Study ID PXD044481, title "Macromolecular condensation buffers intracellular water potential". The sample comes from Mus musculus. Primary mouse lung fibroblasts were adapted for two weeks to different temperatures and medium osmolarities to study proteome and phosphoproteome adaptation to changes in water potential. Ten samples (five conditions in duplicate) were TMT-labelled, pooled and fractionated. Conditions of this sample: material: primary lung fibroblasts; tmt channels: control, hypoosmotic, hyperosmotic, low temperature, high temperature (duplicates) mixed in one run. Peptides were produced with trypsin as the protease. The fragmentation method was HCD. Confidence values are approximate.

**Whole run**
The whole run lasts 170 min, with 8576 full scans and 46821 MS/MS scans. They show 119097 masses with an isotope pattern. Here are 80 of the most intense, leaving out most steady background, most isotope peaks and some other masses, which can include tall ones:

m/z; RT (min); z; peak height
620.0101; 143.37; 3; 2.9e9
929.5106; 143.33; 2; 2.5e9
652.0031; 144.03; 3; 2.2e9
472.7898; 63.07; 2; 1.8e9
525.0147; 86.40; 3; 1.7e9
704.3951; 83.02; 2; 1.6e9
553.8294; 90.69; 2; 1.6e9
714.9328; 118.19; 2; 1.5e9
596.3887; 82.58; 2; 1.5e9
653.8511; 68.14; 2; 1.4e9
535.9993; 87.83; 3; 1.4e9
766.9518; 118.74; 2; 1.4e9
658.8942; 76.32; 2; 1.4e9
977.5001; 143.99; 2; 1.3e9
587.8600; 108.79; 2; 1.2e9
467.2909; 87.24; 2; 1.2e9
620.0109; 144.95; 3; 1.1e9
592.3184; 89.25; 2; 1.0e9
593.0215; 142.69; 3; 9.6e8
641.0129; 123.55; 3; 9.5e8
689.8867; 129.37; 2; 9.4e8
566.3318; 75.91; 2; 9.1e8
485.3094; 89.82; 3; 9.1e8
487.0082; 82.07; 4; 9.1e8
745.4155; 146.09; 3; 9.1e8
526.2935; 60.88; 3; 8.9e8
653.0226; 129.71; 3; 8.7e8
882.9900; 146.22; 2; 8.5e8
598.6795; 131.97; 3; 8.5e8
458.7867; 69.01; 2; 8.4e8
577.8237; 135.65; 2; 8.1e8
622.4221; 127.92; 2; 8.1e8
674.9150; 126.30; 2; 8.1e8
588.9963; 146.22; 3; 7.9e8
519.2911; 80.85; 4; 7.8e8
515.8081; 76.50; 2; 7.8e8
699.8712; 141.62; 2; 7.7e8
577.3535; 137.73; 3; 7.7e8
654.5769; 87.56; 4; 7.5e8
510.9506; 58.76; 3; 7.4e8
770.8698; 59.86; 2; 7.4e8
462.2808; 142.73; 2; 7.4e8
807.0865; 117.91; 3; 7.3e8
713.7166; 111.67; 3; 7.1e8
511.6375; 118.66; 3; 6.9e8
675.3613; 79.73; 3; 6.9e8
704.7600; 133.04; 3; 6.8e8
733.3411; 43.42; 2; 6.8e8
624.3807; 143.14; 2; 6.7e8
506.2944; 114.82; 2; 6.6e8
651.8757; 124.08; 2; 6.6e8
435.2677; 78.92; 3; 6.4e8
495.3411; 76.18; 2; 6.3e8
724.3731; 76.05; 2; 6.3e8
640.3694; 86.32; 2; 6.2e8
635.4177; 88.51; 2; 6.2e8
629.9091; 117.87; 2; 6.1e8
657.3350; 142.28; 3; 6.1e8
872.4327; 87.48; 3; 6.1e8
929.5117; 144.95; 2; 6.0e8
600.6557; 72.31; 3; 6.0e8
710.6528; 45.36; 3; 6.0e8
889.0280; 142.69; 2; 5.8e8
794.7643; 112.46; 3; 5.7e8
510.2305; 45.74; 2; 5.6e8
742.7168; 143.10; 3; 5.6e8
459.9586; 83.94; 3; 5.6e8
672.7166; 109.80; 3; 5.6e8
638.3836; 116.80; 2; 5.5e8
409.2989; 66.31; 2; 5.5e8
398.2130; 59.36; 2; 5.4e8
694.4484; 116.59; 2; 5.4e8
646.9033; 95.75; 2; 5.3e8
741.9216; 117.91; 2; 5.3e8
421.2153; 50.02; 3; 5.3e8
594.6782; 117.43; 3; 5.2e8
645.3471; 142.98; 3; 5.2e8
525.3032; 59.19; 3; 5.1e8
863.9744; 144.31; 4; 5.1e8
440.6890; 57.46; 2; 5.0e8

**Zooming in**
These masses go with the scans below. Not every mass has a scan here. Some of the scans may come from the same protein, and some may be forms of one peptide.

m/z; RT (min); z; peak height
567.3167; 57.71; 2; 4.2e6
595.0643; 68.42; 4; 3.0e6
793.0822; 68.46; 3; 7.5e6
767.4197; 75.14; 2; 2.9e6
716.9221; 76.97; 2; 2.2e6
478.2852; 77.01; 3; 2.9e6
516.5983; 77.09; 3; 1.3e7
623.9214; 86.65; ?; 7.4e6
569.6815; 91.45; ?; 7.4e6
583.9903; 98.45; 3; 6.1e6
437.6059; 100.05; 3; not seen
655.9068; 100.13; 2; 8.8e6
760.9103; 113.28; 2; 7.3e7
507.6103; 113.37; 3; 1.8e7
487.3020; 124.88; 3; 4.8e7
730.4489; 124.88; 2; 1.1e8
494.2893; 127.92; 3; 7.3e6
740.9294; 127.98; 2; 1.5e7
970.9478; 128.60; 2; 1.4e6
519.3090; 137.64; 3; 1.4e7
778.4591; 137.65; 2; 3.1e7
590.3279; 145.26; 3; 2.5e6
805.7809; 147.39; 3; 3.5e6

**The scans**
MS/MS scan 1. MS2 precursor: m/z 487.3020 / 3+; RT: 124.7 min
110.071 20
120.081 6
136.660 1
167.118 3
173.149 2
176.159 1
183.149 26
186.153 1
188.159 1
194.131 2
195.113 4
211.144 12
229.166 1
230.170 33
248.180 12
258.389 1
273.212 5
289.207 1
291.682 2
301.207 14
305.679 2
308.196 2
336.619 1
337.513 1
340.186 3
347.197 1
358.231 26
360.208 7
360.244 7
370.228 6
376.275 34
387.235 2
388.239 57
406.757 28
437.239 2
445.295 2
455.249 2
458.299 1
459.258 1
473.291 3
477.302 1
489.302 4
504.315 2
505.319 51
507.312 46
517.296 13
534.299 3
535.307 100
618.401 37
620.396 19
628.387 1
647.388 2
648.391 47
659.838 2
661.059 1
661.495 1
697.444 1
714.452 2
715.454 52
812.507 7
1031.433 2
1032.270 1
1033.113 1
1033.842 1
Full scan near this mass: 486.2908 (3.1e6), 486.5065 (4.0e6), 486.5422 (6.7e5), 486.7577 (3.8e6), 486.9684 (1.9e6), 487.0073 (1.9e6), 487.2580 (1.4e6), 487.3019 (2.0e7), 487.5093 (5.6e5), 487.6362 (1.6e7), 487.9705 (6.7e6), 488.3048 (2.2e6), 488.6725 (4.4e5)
Assigned peaks:
y1 +K[TMT6plex]	376.275
y2 +E	505.319
y3 +L	618.401
y4 +P	715.454
y4++	358.231
y5 +P	812.507
y5++	406.757
y8+++ +SFI	387.235
b1 +[TMT6plex]-A	301.207
b2 +S	388.239
b3 +F	535.307
b4 +I	648.391
y4-H2O	697.444
b2-H2O	370.228
b3-H2O	517.296
a1	273.212
a2	360.244
a3	507.312
a4	620.396
internal-PP-CO	167.118
internal-IP-CO	183.149
internal-PP	195.113
internal-IP	211.144
internal-IPP	308.196
internal-PLE	340.186
internal-PPLE	437.239
imm F	120.081
tag ion	230.170
Matches:
- [TMT6plex]-ASFIPPLEK[TMT6plex]: 0.99

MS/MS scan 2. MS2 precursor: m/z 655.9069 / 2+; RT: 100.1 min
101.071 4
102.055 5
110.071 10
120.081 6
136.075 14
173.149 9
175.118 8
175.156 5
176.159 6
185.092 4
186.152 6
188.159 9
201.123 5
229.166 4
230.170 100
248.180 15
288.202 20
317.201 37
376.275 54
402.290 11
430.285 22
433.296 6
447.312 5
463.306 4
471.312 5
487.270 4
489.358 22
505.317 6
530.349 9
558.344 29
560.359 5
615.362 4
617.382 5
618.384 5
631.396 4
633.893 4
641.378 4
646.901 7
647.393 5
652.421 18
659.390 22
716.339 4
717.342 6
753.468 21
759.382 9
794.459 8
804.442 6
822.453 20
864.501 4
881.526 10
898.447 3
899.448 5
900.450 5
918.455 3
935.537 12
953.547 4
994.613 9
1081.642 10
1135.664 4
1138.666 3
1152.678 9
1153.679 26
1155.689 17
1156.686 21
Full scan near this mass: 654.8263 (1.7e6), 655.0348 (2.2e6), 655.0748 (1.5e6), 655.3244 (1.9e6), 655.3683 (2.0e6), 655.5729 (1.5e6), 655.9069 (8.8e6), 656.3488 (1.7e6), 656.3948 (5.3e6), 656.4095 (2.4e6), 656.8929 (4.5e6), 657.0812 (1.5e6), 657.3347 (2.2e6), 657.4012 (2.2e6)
Assigned peaks:
y1 +K[TMT6plex]	376.275
y2 +L	489.358
y3 +Y	652.421
y4 +T	753.468
y5 +Q	881.526
y6 +L	994.613
b1 +[TMT6plex]-S	317.201
b2 +L	430.285
b3 +Q	558.344
b4 +T	659.390
b5 +Y	822.453
b6 +L	935.537
y5-NH3	864.501
b4-H2O	641.378
b5-H2O	804.442
a2	402.290
a3	530.349
a4	631.396
a5	794.459
precursor-H2O++	646.901
precursor-NH3++	647.393
imm Q	101.071
imm Y	136.075
tag ion	230.170
Matches:
- [TMT6plex]-SLQTYLK[TMT6plex]: 0.99

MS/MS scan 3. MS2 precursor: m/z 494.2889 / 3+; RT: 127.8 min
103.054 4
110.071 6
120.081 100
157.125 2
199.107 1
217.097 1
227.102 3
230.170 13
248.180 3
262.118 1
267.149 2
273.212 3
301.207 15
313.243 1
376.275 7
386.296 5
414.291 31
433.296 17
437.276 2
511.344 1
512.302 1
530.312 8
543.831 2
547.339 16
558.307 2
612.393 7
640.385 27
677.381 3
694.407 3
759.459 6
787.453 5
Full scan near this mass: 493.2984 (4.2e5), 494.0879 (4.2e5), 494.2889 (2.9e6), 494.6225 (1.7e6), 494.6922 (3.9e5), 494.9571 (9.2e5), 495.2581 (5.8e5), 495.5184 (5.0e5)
Assigned peaks:
y1 +K[TMT6plex]	376.275
y2 +G	433.296
y3 +N	547.339
y4 +F	694.407
b1 +[TMT6plex]-A	301.207
b2 +L	414.291
b3 +P	511.344
b4 +E	640.385
b5 +F	787.453
y3-NH3	530.312
y4-NH3	677.381
a1	273.212
a2	386.296
a4	612.393
a5	759.459
internal-PE-CO	199.107
internal-PE	227.102
internal-FN	262.118
imm F	120.081
tag ion	230.170
Matches:
- [TMT6plex]-ALPEFFNGK[TMT6plex]: 0.99

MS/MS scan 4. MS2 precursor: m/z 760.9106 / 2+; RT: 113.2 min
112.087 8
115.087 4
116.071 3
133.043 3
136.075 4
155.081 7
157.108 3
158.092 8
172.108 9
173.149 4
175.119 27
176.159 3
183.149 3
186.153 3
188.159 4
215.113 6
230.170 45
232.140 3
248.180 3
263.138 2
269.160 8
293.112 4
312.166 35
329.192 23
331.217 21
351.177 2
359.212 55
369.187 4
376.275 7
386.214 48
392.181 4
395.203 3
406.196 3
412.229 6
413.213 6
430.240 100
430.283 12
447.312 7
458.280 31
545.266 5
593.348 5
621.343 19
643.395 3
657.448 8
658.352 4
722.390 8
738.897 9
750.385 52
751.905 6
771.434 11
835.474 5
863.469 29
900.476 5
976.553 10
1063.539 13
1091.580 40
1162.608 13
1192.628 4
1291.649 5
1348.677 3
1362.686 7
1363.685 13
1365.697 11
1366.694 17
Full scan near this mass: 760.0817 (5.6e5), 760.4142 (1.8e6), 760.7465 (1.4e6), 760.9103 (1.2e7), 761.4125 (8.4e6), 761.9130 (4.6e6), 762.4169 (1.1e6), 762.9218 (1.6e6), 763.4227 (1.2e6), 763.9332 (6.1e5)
Assigned peaks:
y1 +R	175.119
y2 +G	232.140
y3 +P	329.192
y4 +T	430.240
y5 +D	545.266
y6 +L	658.352
y7 +L	771.434
y8 +E	900.476
y9 +Y	1063.539
y10 +V	1162.608
b1 +[TMT6plex]-E	359.212
b2 +V	458.280
b3 +Y	621.343
b4 +E	750.385
b5 +L	863.469
b6 +L	976.553
b7 +D	1091.580
b8 +T	1192.628
y1-H2O	157.108
y1-NH3	158.092
y2-NH3	215.113
y3-NH3	312.166
y4-H2O	412.229
y4-NH3	413.213
a1	331.217
a2	430.283
a3	593.348
a4	722.390
a5	835.474
precursor-H2O++	751.905
internal-PG	155.081
internal-VY	263.138
internal-YE	293.112
internal-VYE	392.181
internal-YEL	406.196
imm R-NH3	112.087
imm Y	136.075
tag ion	230.170
Matches:
- [TMT6plex]-EVYELLDTPGR: 0.99

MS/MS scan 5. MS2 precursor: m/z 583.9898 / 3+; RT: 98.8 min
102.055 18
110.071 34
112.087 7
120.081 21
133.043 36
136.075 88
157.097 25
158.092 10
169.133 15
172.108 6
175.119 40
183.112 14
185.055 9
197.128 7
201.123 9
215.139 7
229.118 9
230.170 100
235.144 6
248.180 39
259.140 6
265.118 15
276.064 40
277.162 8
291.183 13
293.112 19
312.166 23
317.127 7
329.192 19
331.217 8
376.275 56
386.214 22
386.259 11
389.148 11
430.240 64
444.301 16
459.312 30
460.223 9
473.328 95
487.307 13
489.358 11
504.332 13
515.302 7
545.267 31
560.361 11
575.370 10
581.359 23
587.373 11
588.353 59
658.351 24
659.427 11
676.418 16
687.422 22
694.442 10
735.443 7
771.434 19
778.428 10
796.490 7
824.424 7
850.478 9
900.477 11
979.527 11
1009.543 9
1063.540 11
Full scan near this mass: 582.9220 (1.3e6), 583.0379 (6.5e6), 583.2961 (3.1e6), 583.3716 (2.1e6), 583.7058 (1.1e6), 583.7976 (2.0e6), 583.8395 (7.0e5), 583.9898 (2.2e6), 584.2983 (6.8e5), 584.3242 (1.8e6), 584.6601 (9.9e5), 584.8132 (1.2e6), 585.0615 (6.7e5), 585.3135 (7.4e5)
Relative to scan 4, the neutral mass is about 229.14 Da heavier. Shared peaks include scan 4's y1, y3, y4, y5, y6, y7, y8 and y9. Shifted by that mass: scan 4's b1 to 588.353 (b3 here), b2 to 687.422 (b4 here), b3 to 850.478 (b5 here), b4 to 979.527 (b6 here).
Assigned peaks:
y1 +R	175.119
y3 +PG	329.192
y4 +T	430.240
y5 +D	545.267
y6 +L	658.351
y7 +L	771.434
y8 +E	900.477
y9 +Y	1063.540
b2 +TK[TMT6plex]	459.312
b3 +E	588.353
b4 +V	687.422
b5 +Y	850.478
b6 +E	979.527
y1-NH3	158.092
y3-NH3	312.166
a3	560.361
a4	659.427
imm E	102.055
imm R-NH3	112.087
imm Y	136.075
tag ion	230.170
Matches:
- TK[TMT6plex]EVYELLDTPGR: 0.99

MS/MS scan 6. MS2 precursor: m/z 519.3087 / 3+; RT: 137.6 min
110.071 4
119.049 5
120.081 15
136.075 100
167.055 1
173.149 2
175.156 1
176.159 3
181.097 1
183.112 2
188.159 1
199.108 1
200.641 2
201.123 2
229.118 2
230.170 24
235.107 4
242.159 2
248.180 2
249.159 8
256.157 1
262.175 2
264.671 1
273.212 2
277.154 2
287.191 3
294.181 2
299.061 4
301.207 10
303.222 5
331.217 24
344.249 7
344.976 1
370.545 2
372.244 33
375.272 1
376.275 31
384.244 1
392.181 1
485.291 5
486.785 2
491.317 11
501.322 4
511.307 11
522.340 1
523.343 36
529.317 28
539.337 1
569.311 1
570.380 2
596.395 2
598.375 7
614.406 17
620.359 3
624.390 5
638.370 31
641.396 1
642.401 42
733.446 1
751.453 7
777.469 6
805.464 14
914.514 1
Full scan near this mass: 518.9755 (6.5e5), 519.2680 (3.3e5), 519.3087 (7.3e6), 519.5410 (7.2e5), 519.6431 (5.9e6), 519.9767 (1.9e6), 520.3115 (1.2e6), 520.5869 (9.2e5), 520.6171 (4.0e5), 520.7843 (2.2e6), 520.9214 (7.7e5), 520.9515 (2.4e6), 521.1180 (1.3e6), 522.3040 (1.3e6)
Assigned peaks:
y1 +K[TMT6plex]	376.275
y2 +F	523.343
y2++	262.175
y3 +D	638.370
y4 +L	751.453
y5 +Y	914.514
b1 +[TMT6plex]-T	331.217
b3 +PT	529.317
b4 +L	642.401
b5 +Y	805.464
y3-H2O	620.359
y4-H2O	733.446
b3-H2O	511.307
b4-H2O	624.390
a1	303.222
a3	501.322
a4	614.406
a5	777.469
internal-PT-H2O	181.097
internal-PT	199.108
internal-LD-CO	201.123
internal-LD	229.118
internal-LY-CO	249.159
internal-LY	277.154
internal-YLD	392.181
imm F	120.081
imm Y	136.075
tag ion	230.170
Matches:
- [TMT6plex]-TPTLYLDFK[TMT6plex]: 0.99

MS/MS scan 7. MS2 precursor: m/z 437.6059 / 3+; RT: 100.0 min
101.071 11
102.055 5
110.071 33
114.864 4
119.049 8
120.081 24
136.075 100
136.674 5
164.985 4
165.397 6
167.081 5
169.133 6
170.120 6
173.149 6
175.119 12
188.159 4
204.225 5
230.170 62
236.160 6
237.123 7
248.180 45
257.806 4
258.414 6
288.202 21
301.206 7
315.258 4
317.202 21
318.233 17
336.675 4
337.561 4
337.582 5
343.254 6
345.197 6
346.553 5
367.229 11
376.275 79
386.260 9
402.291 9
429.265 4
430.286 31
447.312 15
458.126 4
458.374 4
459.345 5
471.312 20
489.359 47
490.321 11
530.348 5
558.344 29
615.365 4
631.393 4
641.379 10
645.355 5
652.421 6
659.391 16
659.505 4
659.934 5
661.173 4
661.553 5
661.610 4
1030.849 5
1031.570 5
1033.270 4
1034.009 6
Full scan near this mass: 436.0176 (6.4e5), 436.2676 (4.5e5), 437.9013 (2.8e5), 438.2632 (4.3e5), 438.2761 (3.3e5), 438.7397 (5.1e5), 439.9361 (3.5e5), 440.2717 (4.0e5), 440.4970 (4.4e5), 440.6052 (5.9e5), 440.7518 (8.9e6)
The same neutral mass as scan 2, at another charge and at about the same time. Recurring here: that scan's b1, b2, b3, b4, y1, y2 and y3.
Assigned peaks:
y1 +K[TMT6plex]	376.275
y2 +L	489.359
y3 +Y	652.421
b1 +[TMT6plex]-S	317.202
b2 +L	430.286
b3 +Q	558.344
b4 +T	659.391
b4-H2O	641.379
a2	402.291
a3	530.348
a4	631.393
imm Q	101.071
imm Y	136.075
tag ion	230.170
Matches:
- [TMT6plex]-SLQTYLK[TMT6plex]: 0.99

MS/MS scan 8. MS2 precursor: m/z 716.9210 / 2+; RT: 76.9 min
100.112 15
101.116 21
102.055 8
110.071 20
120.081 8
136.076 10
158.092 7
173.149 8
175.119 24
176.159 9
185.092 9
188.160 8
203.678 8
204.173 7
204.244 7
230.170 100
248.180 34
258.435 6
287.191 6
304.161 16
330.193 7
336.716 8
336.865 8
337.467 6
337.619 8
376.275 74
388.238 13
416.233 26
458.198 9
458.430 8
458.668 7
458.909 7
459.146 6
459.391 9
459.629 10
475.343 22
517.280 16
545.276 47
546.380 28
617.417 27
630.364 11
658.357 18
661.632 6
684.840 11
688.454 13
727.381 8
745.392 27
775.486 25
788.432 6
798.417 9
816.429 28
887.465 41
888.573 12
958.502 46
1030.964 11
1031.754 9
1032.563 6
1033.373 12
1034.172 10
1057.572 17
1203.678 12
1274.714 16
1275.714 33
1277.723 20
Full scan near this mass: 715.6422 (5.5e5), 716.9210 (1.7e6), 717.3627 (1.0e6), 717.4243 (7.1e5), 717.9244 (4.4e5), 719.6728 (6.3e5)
Assigned peaks:
y1 +K[TMT6plex]	376.275
y2 +V	475.343
y3 +A	546.380
y4 +A	617.417
y5 +A	688.454
y6 +S	775.486
y7 +L	888.573
b1 +[TMT6plex]-G	287.191
b2 +E	416.233
b3 +E	545.276
b4 +L	658.357
b5 +S	745.392
b6 +A	816.429
b7 +A	887.465
b8 +A	958.502
b9 +V	1057.572
b5-H2O	727.381
b6-H2O	798.417
a2	388.238
a3	517.280
a4	630.364
a6	788.432
imm E	102.055
tag ion	230.170
Matches:
- [TMT6plex]-GEELSAAAVK[TMT6plex]: 0.99

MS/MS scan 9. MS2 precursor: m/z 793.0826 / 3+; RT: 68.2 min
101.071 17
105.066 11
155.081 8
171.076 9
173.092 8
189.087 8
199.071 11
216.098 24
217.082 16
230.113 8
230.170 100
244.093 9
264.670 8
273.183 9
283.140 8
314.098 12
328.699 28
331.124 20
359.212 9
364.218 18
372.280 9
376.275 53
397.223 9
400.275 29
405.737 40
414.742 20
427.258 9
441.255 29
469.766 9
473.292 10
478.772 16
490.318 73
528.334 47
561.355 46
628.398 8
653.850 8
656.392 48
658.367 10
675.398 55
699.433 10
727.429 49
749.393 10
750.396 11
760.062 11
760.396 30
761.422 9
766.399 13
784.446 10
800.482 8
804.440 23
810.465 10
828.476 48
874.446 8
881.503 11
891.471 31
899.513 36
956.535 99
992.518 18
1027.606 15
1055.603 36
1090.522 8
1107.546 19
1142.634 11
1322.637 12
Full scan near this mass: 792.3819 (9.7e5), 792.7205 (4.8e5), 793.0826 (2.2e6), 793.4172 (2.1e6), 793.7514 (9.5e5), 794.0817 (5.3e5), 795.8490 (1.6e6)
Assigned peaks:
y1 +K[TMT6plex]	376.275
y2 +N	490.318
y3 +A	561.355
y4 +N	675.398
y5 +E	804.440
y6 +S	891.471
y7 +T	992.518
y8 +D	1107.546
y10 +SQ	1322.637
b2 +[TMT6plex]-GI	400.275
b3 +Q	528.334
b4 +Q	656.392
b5 +A	727.429
b6 +T	828.476
b7 +A	899.513
b8 +G	956.535
b9 +V	1055.603
b10 +S	1142.634
y2-NH3	473.292
y4-NH3	658.367
y6-NH3	874.446
y8-NH3	1090.522
b6-H2O	810.465
b7-H2O	881.503
a2	372.280
a4	628.398
a5	699.433
a6	800.482
a9	1027.606
internal-AT-H2O	155.081
internal-TS-H2O	171.076
internal-AT	173.092
internal-TS	189.087
internal-DT-H2O	199.071
internal-SQ	216.098
internal-DT	217.082
internal-TAG	230.113
internal-QD	244.093
internal-SQD	331.124
imm Q	101.071
tag ion	230.170
Matches:
- [TMT6plex]-GIQQATAGVSQDTSENANK[TMT6plex]: 0.99

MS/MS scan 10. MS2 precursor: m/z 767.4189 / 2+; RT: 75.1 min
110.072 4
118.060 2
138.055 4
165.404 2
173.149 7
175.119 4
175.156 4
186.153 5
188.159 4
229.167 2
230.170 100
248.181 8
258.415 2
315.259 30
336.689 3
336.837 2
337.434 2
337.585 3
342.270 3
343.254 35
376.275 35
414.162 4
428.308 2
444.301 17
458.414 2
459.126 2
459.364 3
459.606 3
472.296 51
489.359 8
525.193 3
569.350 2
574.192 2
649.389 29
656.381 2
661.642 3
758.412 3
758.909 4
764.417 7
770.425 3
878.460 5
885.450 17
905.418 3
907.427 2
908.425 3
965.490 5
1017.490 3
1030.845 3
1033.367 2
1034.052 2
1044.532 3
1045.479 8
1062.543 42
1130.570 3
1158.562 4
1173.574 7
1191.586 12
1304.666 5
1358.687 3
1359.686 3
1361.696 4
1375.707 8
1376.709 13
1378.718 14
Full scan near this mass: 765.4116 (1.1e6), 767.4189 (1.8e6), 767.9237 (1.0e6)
Assigned peaks:
y1 +K[TMT6plex]	376.275
y2 +I	489.359
y3 +C[Carbamidomethyl]	649.389
y4 +D	764.417
y5 +N	878.460
y6 +S	965.490
y7 +P	1062.543
y8 +E	1191.586
b1 +[TMT6plex]-I	343.254
b2 +E	472.296
b3 +P	569.350
b4 +S	656.381
b5 +N	770.425
b6 +D	885.450
b7 +C[Carbamidomethyl]	1045.479
b8 +I	1158.562
y7-H2O	1044.532
y8-H2O	1173.574
a1	315.259
a2	444.301
a7	1017.490
a8	1130.570
precursor-H2O++	758.412
precursor-NH3++	758.909
internal-PSND	414.162
internal-PSNDC[Carbamidomethyl]	574.192
tag ion	230.170
Matches:
- [TMT6plex]-IEPSNDC[Carbamidomethyl]IK[TMT6plex]: 0.99

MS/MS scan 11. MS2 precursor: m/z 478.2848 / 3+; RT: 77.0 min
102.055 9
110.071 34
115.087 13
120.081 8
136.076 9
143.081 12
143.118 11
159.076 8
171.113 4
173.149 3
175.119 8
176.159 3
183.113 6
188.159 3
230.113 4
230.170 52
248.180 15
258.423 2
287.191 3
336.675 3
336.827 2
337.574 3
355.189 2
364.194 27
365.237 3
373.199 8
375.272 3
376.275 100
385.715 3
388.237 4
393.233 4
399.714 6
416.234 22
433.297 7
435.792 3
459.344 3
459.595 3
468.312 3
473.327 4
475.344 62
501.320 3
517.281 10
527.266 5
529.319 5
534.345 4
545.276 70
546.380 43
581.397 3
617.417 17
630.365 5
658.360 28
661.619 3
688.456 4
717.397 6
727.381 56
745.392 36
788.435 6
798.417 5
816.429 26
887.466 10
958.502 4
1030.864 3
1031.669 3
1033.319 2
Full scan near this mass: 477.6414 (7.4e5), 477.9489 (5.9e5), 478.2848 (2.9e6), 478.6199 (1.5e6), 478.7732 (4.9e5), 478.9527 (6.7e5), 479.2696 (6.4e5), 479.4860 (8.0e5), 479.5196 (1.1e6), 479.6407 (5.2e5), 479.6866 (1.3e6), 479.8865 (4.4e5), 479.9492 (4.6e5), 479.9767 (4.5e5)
The same neutral mass as scan 8, in a different charge state and at about the same time. Shared peaks include that scan's b6, b7, b8, y1, y2, y3, y4 and y5.
Assigned peaks:
y1 +K[TMT6plex]	376.275
y2 +V	475.344
y3 +A	546.380
y4 +A	617.417
y5 +A	688.456
b1 +[TMT6plex]-G	287.191
b2 +E	416.234
b3 +E	545.276
b4 +L	658.360
b5 +S	745.392
b6 +A	816.429
b7 +A	887.466
b8 +A	958.502
b3-H2O	527.266
b5-H2O	727.381
b6-H2O	798.417
a2	388.237
a3	517.281
a4	630.365
a5	717.397
a6	788.435
internal-AA-CO	115.087
internal-AA	143.081
internal-AV-CO	143.118
internal-SA	159.076
internal-AV	171.113
internal-SAA	230.113
imm E	102.055
tag ion	230.170
Matches:
- [TMT6plex]-GEELSAAAVK[TMT6plex]: 0.99

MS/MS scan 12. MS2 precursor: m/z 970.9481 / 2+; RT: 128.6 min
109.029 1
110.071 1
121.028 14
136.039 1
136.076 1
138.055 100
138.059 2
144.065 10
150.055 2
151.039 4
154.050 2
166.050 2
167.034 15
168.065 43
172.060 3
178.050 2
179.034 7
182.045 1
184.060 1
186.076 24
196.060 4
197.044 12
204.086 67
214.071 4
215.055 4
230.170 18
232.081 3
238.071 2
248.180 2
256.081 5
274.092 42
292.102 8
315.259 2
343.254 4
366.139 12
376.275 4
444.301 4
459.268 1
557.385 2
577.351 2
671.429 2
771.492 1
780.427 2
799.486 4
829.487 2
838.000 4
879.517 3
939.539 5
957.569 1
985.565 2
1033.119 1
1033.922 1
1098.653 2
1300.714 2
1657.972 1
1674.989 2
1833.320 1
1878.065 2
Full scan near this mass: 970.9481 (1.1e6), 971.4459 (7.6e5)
Assigned peaks: nothing assigned
Matches: no reliable match

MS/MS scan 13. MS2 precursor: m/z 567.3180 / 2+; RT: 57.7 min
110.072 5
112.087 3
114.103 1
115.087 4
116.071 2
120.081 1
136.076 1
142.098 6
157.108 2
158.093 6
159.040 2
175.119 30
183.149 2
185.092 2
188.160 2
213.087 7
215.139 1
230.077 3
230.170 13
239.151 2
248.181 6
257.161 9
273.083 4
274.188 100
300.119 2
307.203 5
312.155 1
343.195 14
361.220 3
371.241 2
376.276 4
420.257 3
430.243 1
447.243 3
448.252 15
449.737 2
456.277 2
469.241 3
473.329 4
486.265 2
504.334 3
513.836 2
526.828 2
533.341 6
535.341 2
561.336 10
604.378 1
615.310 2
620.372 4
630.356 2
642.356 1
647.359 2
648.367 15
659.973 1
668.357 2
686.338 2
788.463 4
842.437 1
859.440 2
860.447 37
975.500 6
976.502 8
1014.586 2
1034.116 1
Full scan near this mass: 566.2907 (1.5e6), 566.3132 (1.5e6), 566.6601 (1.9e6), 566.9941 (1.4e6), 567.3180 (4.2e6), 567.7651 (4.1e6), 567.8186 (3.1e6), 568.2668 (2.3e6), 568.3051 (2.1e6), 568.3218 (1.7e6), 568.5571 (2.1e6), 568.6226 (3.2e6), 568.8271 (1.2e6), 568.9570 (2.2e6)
Assigned peaks: nothing assigned
Matches: unassigned

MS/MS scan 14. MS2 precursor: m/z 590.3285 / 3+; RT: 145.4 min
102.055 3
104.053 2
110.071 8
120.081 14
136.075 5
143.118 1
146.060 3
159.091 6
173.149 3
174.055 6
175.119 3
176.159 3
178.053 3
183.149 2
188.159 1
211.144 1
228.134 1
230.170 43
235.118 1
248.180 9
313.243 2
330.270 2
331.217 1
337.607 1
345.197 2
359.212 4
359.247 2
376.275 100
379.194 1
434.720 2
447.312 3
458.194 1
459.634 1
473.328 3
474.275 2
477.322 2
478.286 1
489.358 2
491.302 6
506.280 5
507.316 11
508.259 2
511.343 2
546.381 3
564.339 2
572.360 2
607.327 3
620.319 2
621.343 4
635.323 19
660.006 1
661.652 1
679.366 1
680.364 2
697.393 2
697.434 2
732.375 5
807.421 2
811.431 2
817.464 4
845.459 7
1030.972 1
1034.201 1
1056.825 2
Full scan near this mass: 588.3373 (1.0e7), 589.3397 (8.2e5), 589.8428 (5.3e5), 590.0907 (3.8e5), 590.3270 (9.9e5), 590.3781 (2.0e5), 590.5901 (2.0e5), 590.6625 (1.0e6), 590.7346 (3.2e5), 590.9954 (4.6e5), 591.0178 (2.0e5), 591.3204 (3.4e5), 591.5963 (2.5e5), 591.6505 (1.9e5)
Assigned peaks:
y1 +K[TMT6plex]	376.275
y2 +M	507.316
y3 +G	564.339
y4 +D	679.366
b1 +[TMT6plex]-D	345.197
b2 +Y	508.259
b3 +L	621.343
b4 +W	807.421
y1-NH3	359.247
imm M	104.053
imm Y	136.075
imm W	159.091
tag ion	230.170
Matches:
- [TMT6plex]-DYLWLGLDGMK[TMT6plex]: 0.90

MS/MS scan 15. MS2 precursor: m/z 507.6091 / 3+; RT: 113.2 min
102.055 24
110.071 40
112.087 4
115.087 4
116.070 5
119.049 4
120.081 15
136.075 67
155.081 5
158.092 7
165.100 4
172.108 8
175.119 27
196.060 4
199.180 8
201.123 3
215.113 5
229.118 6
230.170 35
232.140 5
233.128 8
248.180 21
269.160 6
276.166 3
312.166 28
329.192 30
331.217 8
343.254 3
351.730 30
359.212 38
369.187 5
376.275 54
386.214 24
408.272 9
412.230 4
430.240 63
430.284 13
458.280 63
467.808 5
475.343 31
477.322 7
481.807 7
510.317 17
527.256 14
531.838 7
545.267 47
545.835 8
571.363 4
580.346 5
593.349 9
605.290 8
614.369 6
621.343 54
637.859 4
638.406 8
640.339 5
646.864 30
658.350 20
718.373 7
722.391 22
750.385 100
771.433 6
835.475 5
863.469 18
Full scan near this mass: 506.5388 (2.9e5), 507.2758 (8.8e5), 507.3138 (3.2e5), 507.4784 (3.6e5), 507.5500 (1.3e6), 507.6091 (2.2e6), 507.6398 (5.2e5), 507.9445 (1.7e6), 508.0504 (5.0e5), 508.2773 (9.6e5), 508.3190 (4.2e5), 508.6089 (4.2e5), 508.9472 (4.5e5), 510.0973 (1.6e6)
The same neutral mass as scan 4, at another charge and at about the same time. Shared peaks include scan 4's b5, y1, y2, y3, y4, y5, y6 and y7.
Assigned peaks:
y1 +R	175.119
y2 +G	232.140
y3 +P	329.192
y3++	165.100
y4 +T	430.240
y5 +D	545.267
y6 +L	658.350
y7 +L	771.433
b1 +[TMT6plex]-E	359.212
b2 +V	458.280
b3 +Y	621.343
b4 +E	750.385
b5 +L	863.469
y1-NH3	158.092
y2-NH3	215.113
y3-NH3	312.166
y4-H2O	412.230
y5-H2O	527.256
y6-H2O	640.339
a1	331.217
a2	430.284
a3	593.349
a4	722.391
a5	835.475
internal-PG	155.081
internal-LD-CO	201.123
internal-LD	229.118
imm E	102.055
imm R-NH3	112.087
imm Y	136.075
tag ion	230.170
Matches:
- [TMT6plex]-EVYELLDTPGR: 0.99

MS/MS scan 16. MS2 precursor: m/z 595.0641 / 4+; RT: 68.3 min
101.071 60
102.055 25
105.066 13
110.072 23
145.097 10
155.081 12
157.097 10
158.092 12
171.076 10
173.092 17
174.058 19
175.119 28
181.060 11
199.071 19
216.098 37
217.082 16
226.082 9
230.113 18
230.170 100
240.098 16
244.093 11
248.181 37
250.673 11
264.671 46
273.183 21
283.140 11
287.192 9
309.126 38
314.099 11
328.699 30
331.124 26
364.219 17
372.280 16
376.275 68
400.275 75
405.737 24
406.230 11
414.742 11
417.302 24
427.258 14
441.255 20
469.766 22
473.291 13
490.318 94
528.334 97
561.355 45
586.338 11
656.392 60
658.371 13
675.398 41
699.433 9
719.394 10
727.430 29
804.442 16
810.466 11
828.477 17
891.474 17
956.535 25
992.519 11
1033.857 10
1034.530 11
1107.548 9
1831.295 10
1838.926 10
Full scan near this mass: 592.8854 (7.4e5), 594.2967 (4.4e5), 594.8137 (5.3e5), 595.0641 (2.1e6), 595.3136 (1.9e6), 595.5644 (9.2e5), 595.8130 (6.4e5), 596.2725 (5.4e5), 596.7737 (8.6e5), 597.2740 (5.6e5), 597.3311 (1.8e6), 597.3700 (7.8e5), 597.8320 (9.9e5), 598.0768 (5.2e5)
The same neutral mass as scan 9, at another charge and at about the same time. Shared peaks include that scan's y1, y2, y3, y4, y5, y6, y7 and y8.
Assigned peaks:
y1 +K[TMT6plex]	376.275
y2 +N	490.318
y3 +A	561.355
y4 +N	675.398
y5 +E	804.442
y6 +S	891.474
y7 +T	992.519
y8 +D	1107.548
b1 +[TMT6plex]-G	287.192
b2 +I	400.275
b3 +Q	528.334
b4 +Q	656.392
b5 +A	727.430
b6 +T	828.477
b8 +AG	956.535
y2-NH3	473.291
y4-NH3	658.371
b6-H2O	810.466
a2	372.280
a5	699.433
internal-AT-CO	145.097
internal-AT-H2O	155.081
internal-GV	157.097
internal-AT	173.092
internal-DT-H2O	199.071
internal-SQ	216.098
internal-DT	217.082
internal-TAG	230.113
internal-QD	244.093
internal-SQD	331.124
imm Q	101.071
imm E	102.055
tag ion	230.170
Matches:
- [TMT6plex]-GIQQATAGVSQDTSENANK[TMT6plex]: 0.99

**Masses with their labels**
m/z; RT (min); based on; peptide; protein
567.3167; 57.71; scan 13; unlabelled; -
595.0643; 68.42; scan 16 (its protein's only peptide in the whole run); [TMT6plex]-GIQQATAGVSQDTSENANK[TMT6plex]; Nr3c1 (rests on one peptide)
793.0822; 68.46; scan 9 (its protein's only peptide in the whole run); [TMT6plex]-GIQQATAGVSQDTSENANK[TMT6plex]; Nr3c1 (rests on one peptide)
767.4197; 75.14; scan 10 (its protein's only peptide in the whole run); [TMT6plex]-IEPSNDC[Carbamidomethyl]IK[TMT6plex]; Nol8 (rests on one peptide)
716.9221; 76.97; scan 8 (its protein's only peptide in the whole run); [TMT6plex]-GEELSAAAVK[TMT6plex]; Ldlrap1 (rests on one peptide)
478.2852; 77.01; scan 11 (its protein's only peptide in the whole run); [TMT6plex]-GEELSAAAVK[TMT6plex]; Ldlrap1 (rests on one peptide)
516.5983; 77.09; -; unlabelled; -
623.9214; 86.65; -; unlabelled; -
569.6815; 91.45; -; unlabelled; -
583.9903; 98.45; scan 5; TK[TMT6plex]EVYELLDTPGR; Paics
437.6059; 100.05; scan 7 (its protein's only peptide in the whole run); [TMT6plex]-SLQTYLK[TMT6plex]; Clasp2 (rests on one peptide)
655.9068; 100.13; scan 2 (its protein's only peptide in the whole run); [TMT6plex]-SLQTYLK[TMT6plex]; Clasp2 (rests on one peptide)
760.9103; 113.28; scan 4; [TMT6plex]-EVYELLDTPGR; Paics
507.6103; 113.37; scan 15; [TMT6plex]-EVYELLDTPGR; Paics
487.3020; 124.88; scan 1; [TMT6plex]-ASFIPPLEK[TMT6plex]; SERPINF1 of Bos taurus, a contaminant
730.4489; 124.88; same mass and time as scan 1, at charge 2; [TMT6plex]-ASFIPPLEK[TMT6plex]; SERPINF1 of Bos taurus, a contaminant
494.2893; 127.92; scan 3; [TMT6plex]-ALPEFFNGK[TMT6plex]; Smarcc2 (or a close relative)
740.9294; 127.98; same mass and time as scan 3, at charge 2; [TMT6plex]-ALPEFFNGK[TMT6plex]; Smarcc2 (or a close relative)
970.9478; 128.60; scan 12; unlabelled; -
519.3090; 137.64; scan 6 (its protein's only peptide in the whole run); [TMT6plex]-TPTLYLDFK[TMT6plex]; Pir (rests on one peptide)
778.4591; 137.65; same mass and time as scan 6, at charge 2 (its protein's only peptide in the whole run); [TMT6plex]-TPTLYLDFK[TMT6plex]; Pir (rests on one peptide)
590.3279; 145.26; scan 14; [TMT6plex]-DYLWLGLDGMK[TMT6plex]; Lss
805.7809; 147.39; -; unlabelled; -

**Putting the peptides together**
- Scans 4, 5 and 15: 2 peptides of Bifunctional phosphoribosylaminoimidazole carboxylase/phosphoribosylaminoimidazole succinocarboxamide synthetase (Paics, Q9DCL9). These scans cover residues 18-30 of its 425 residues.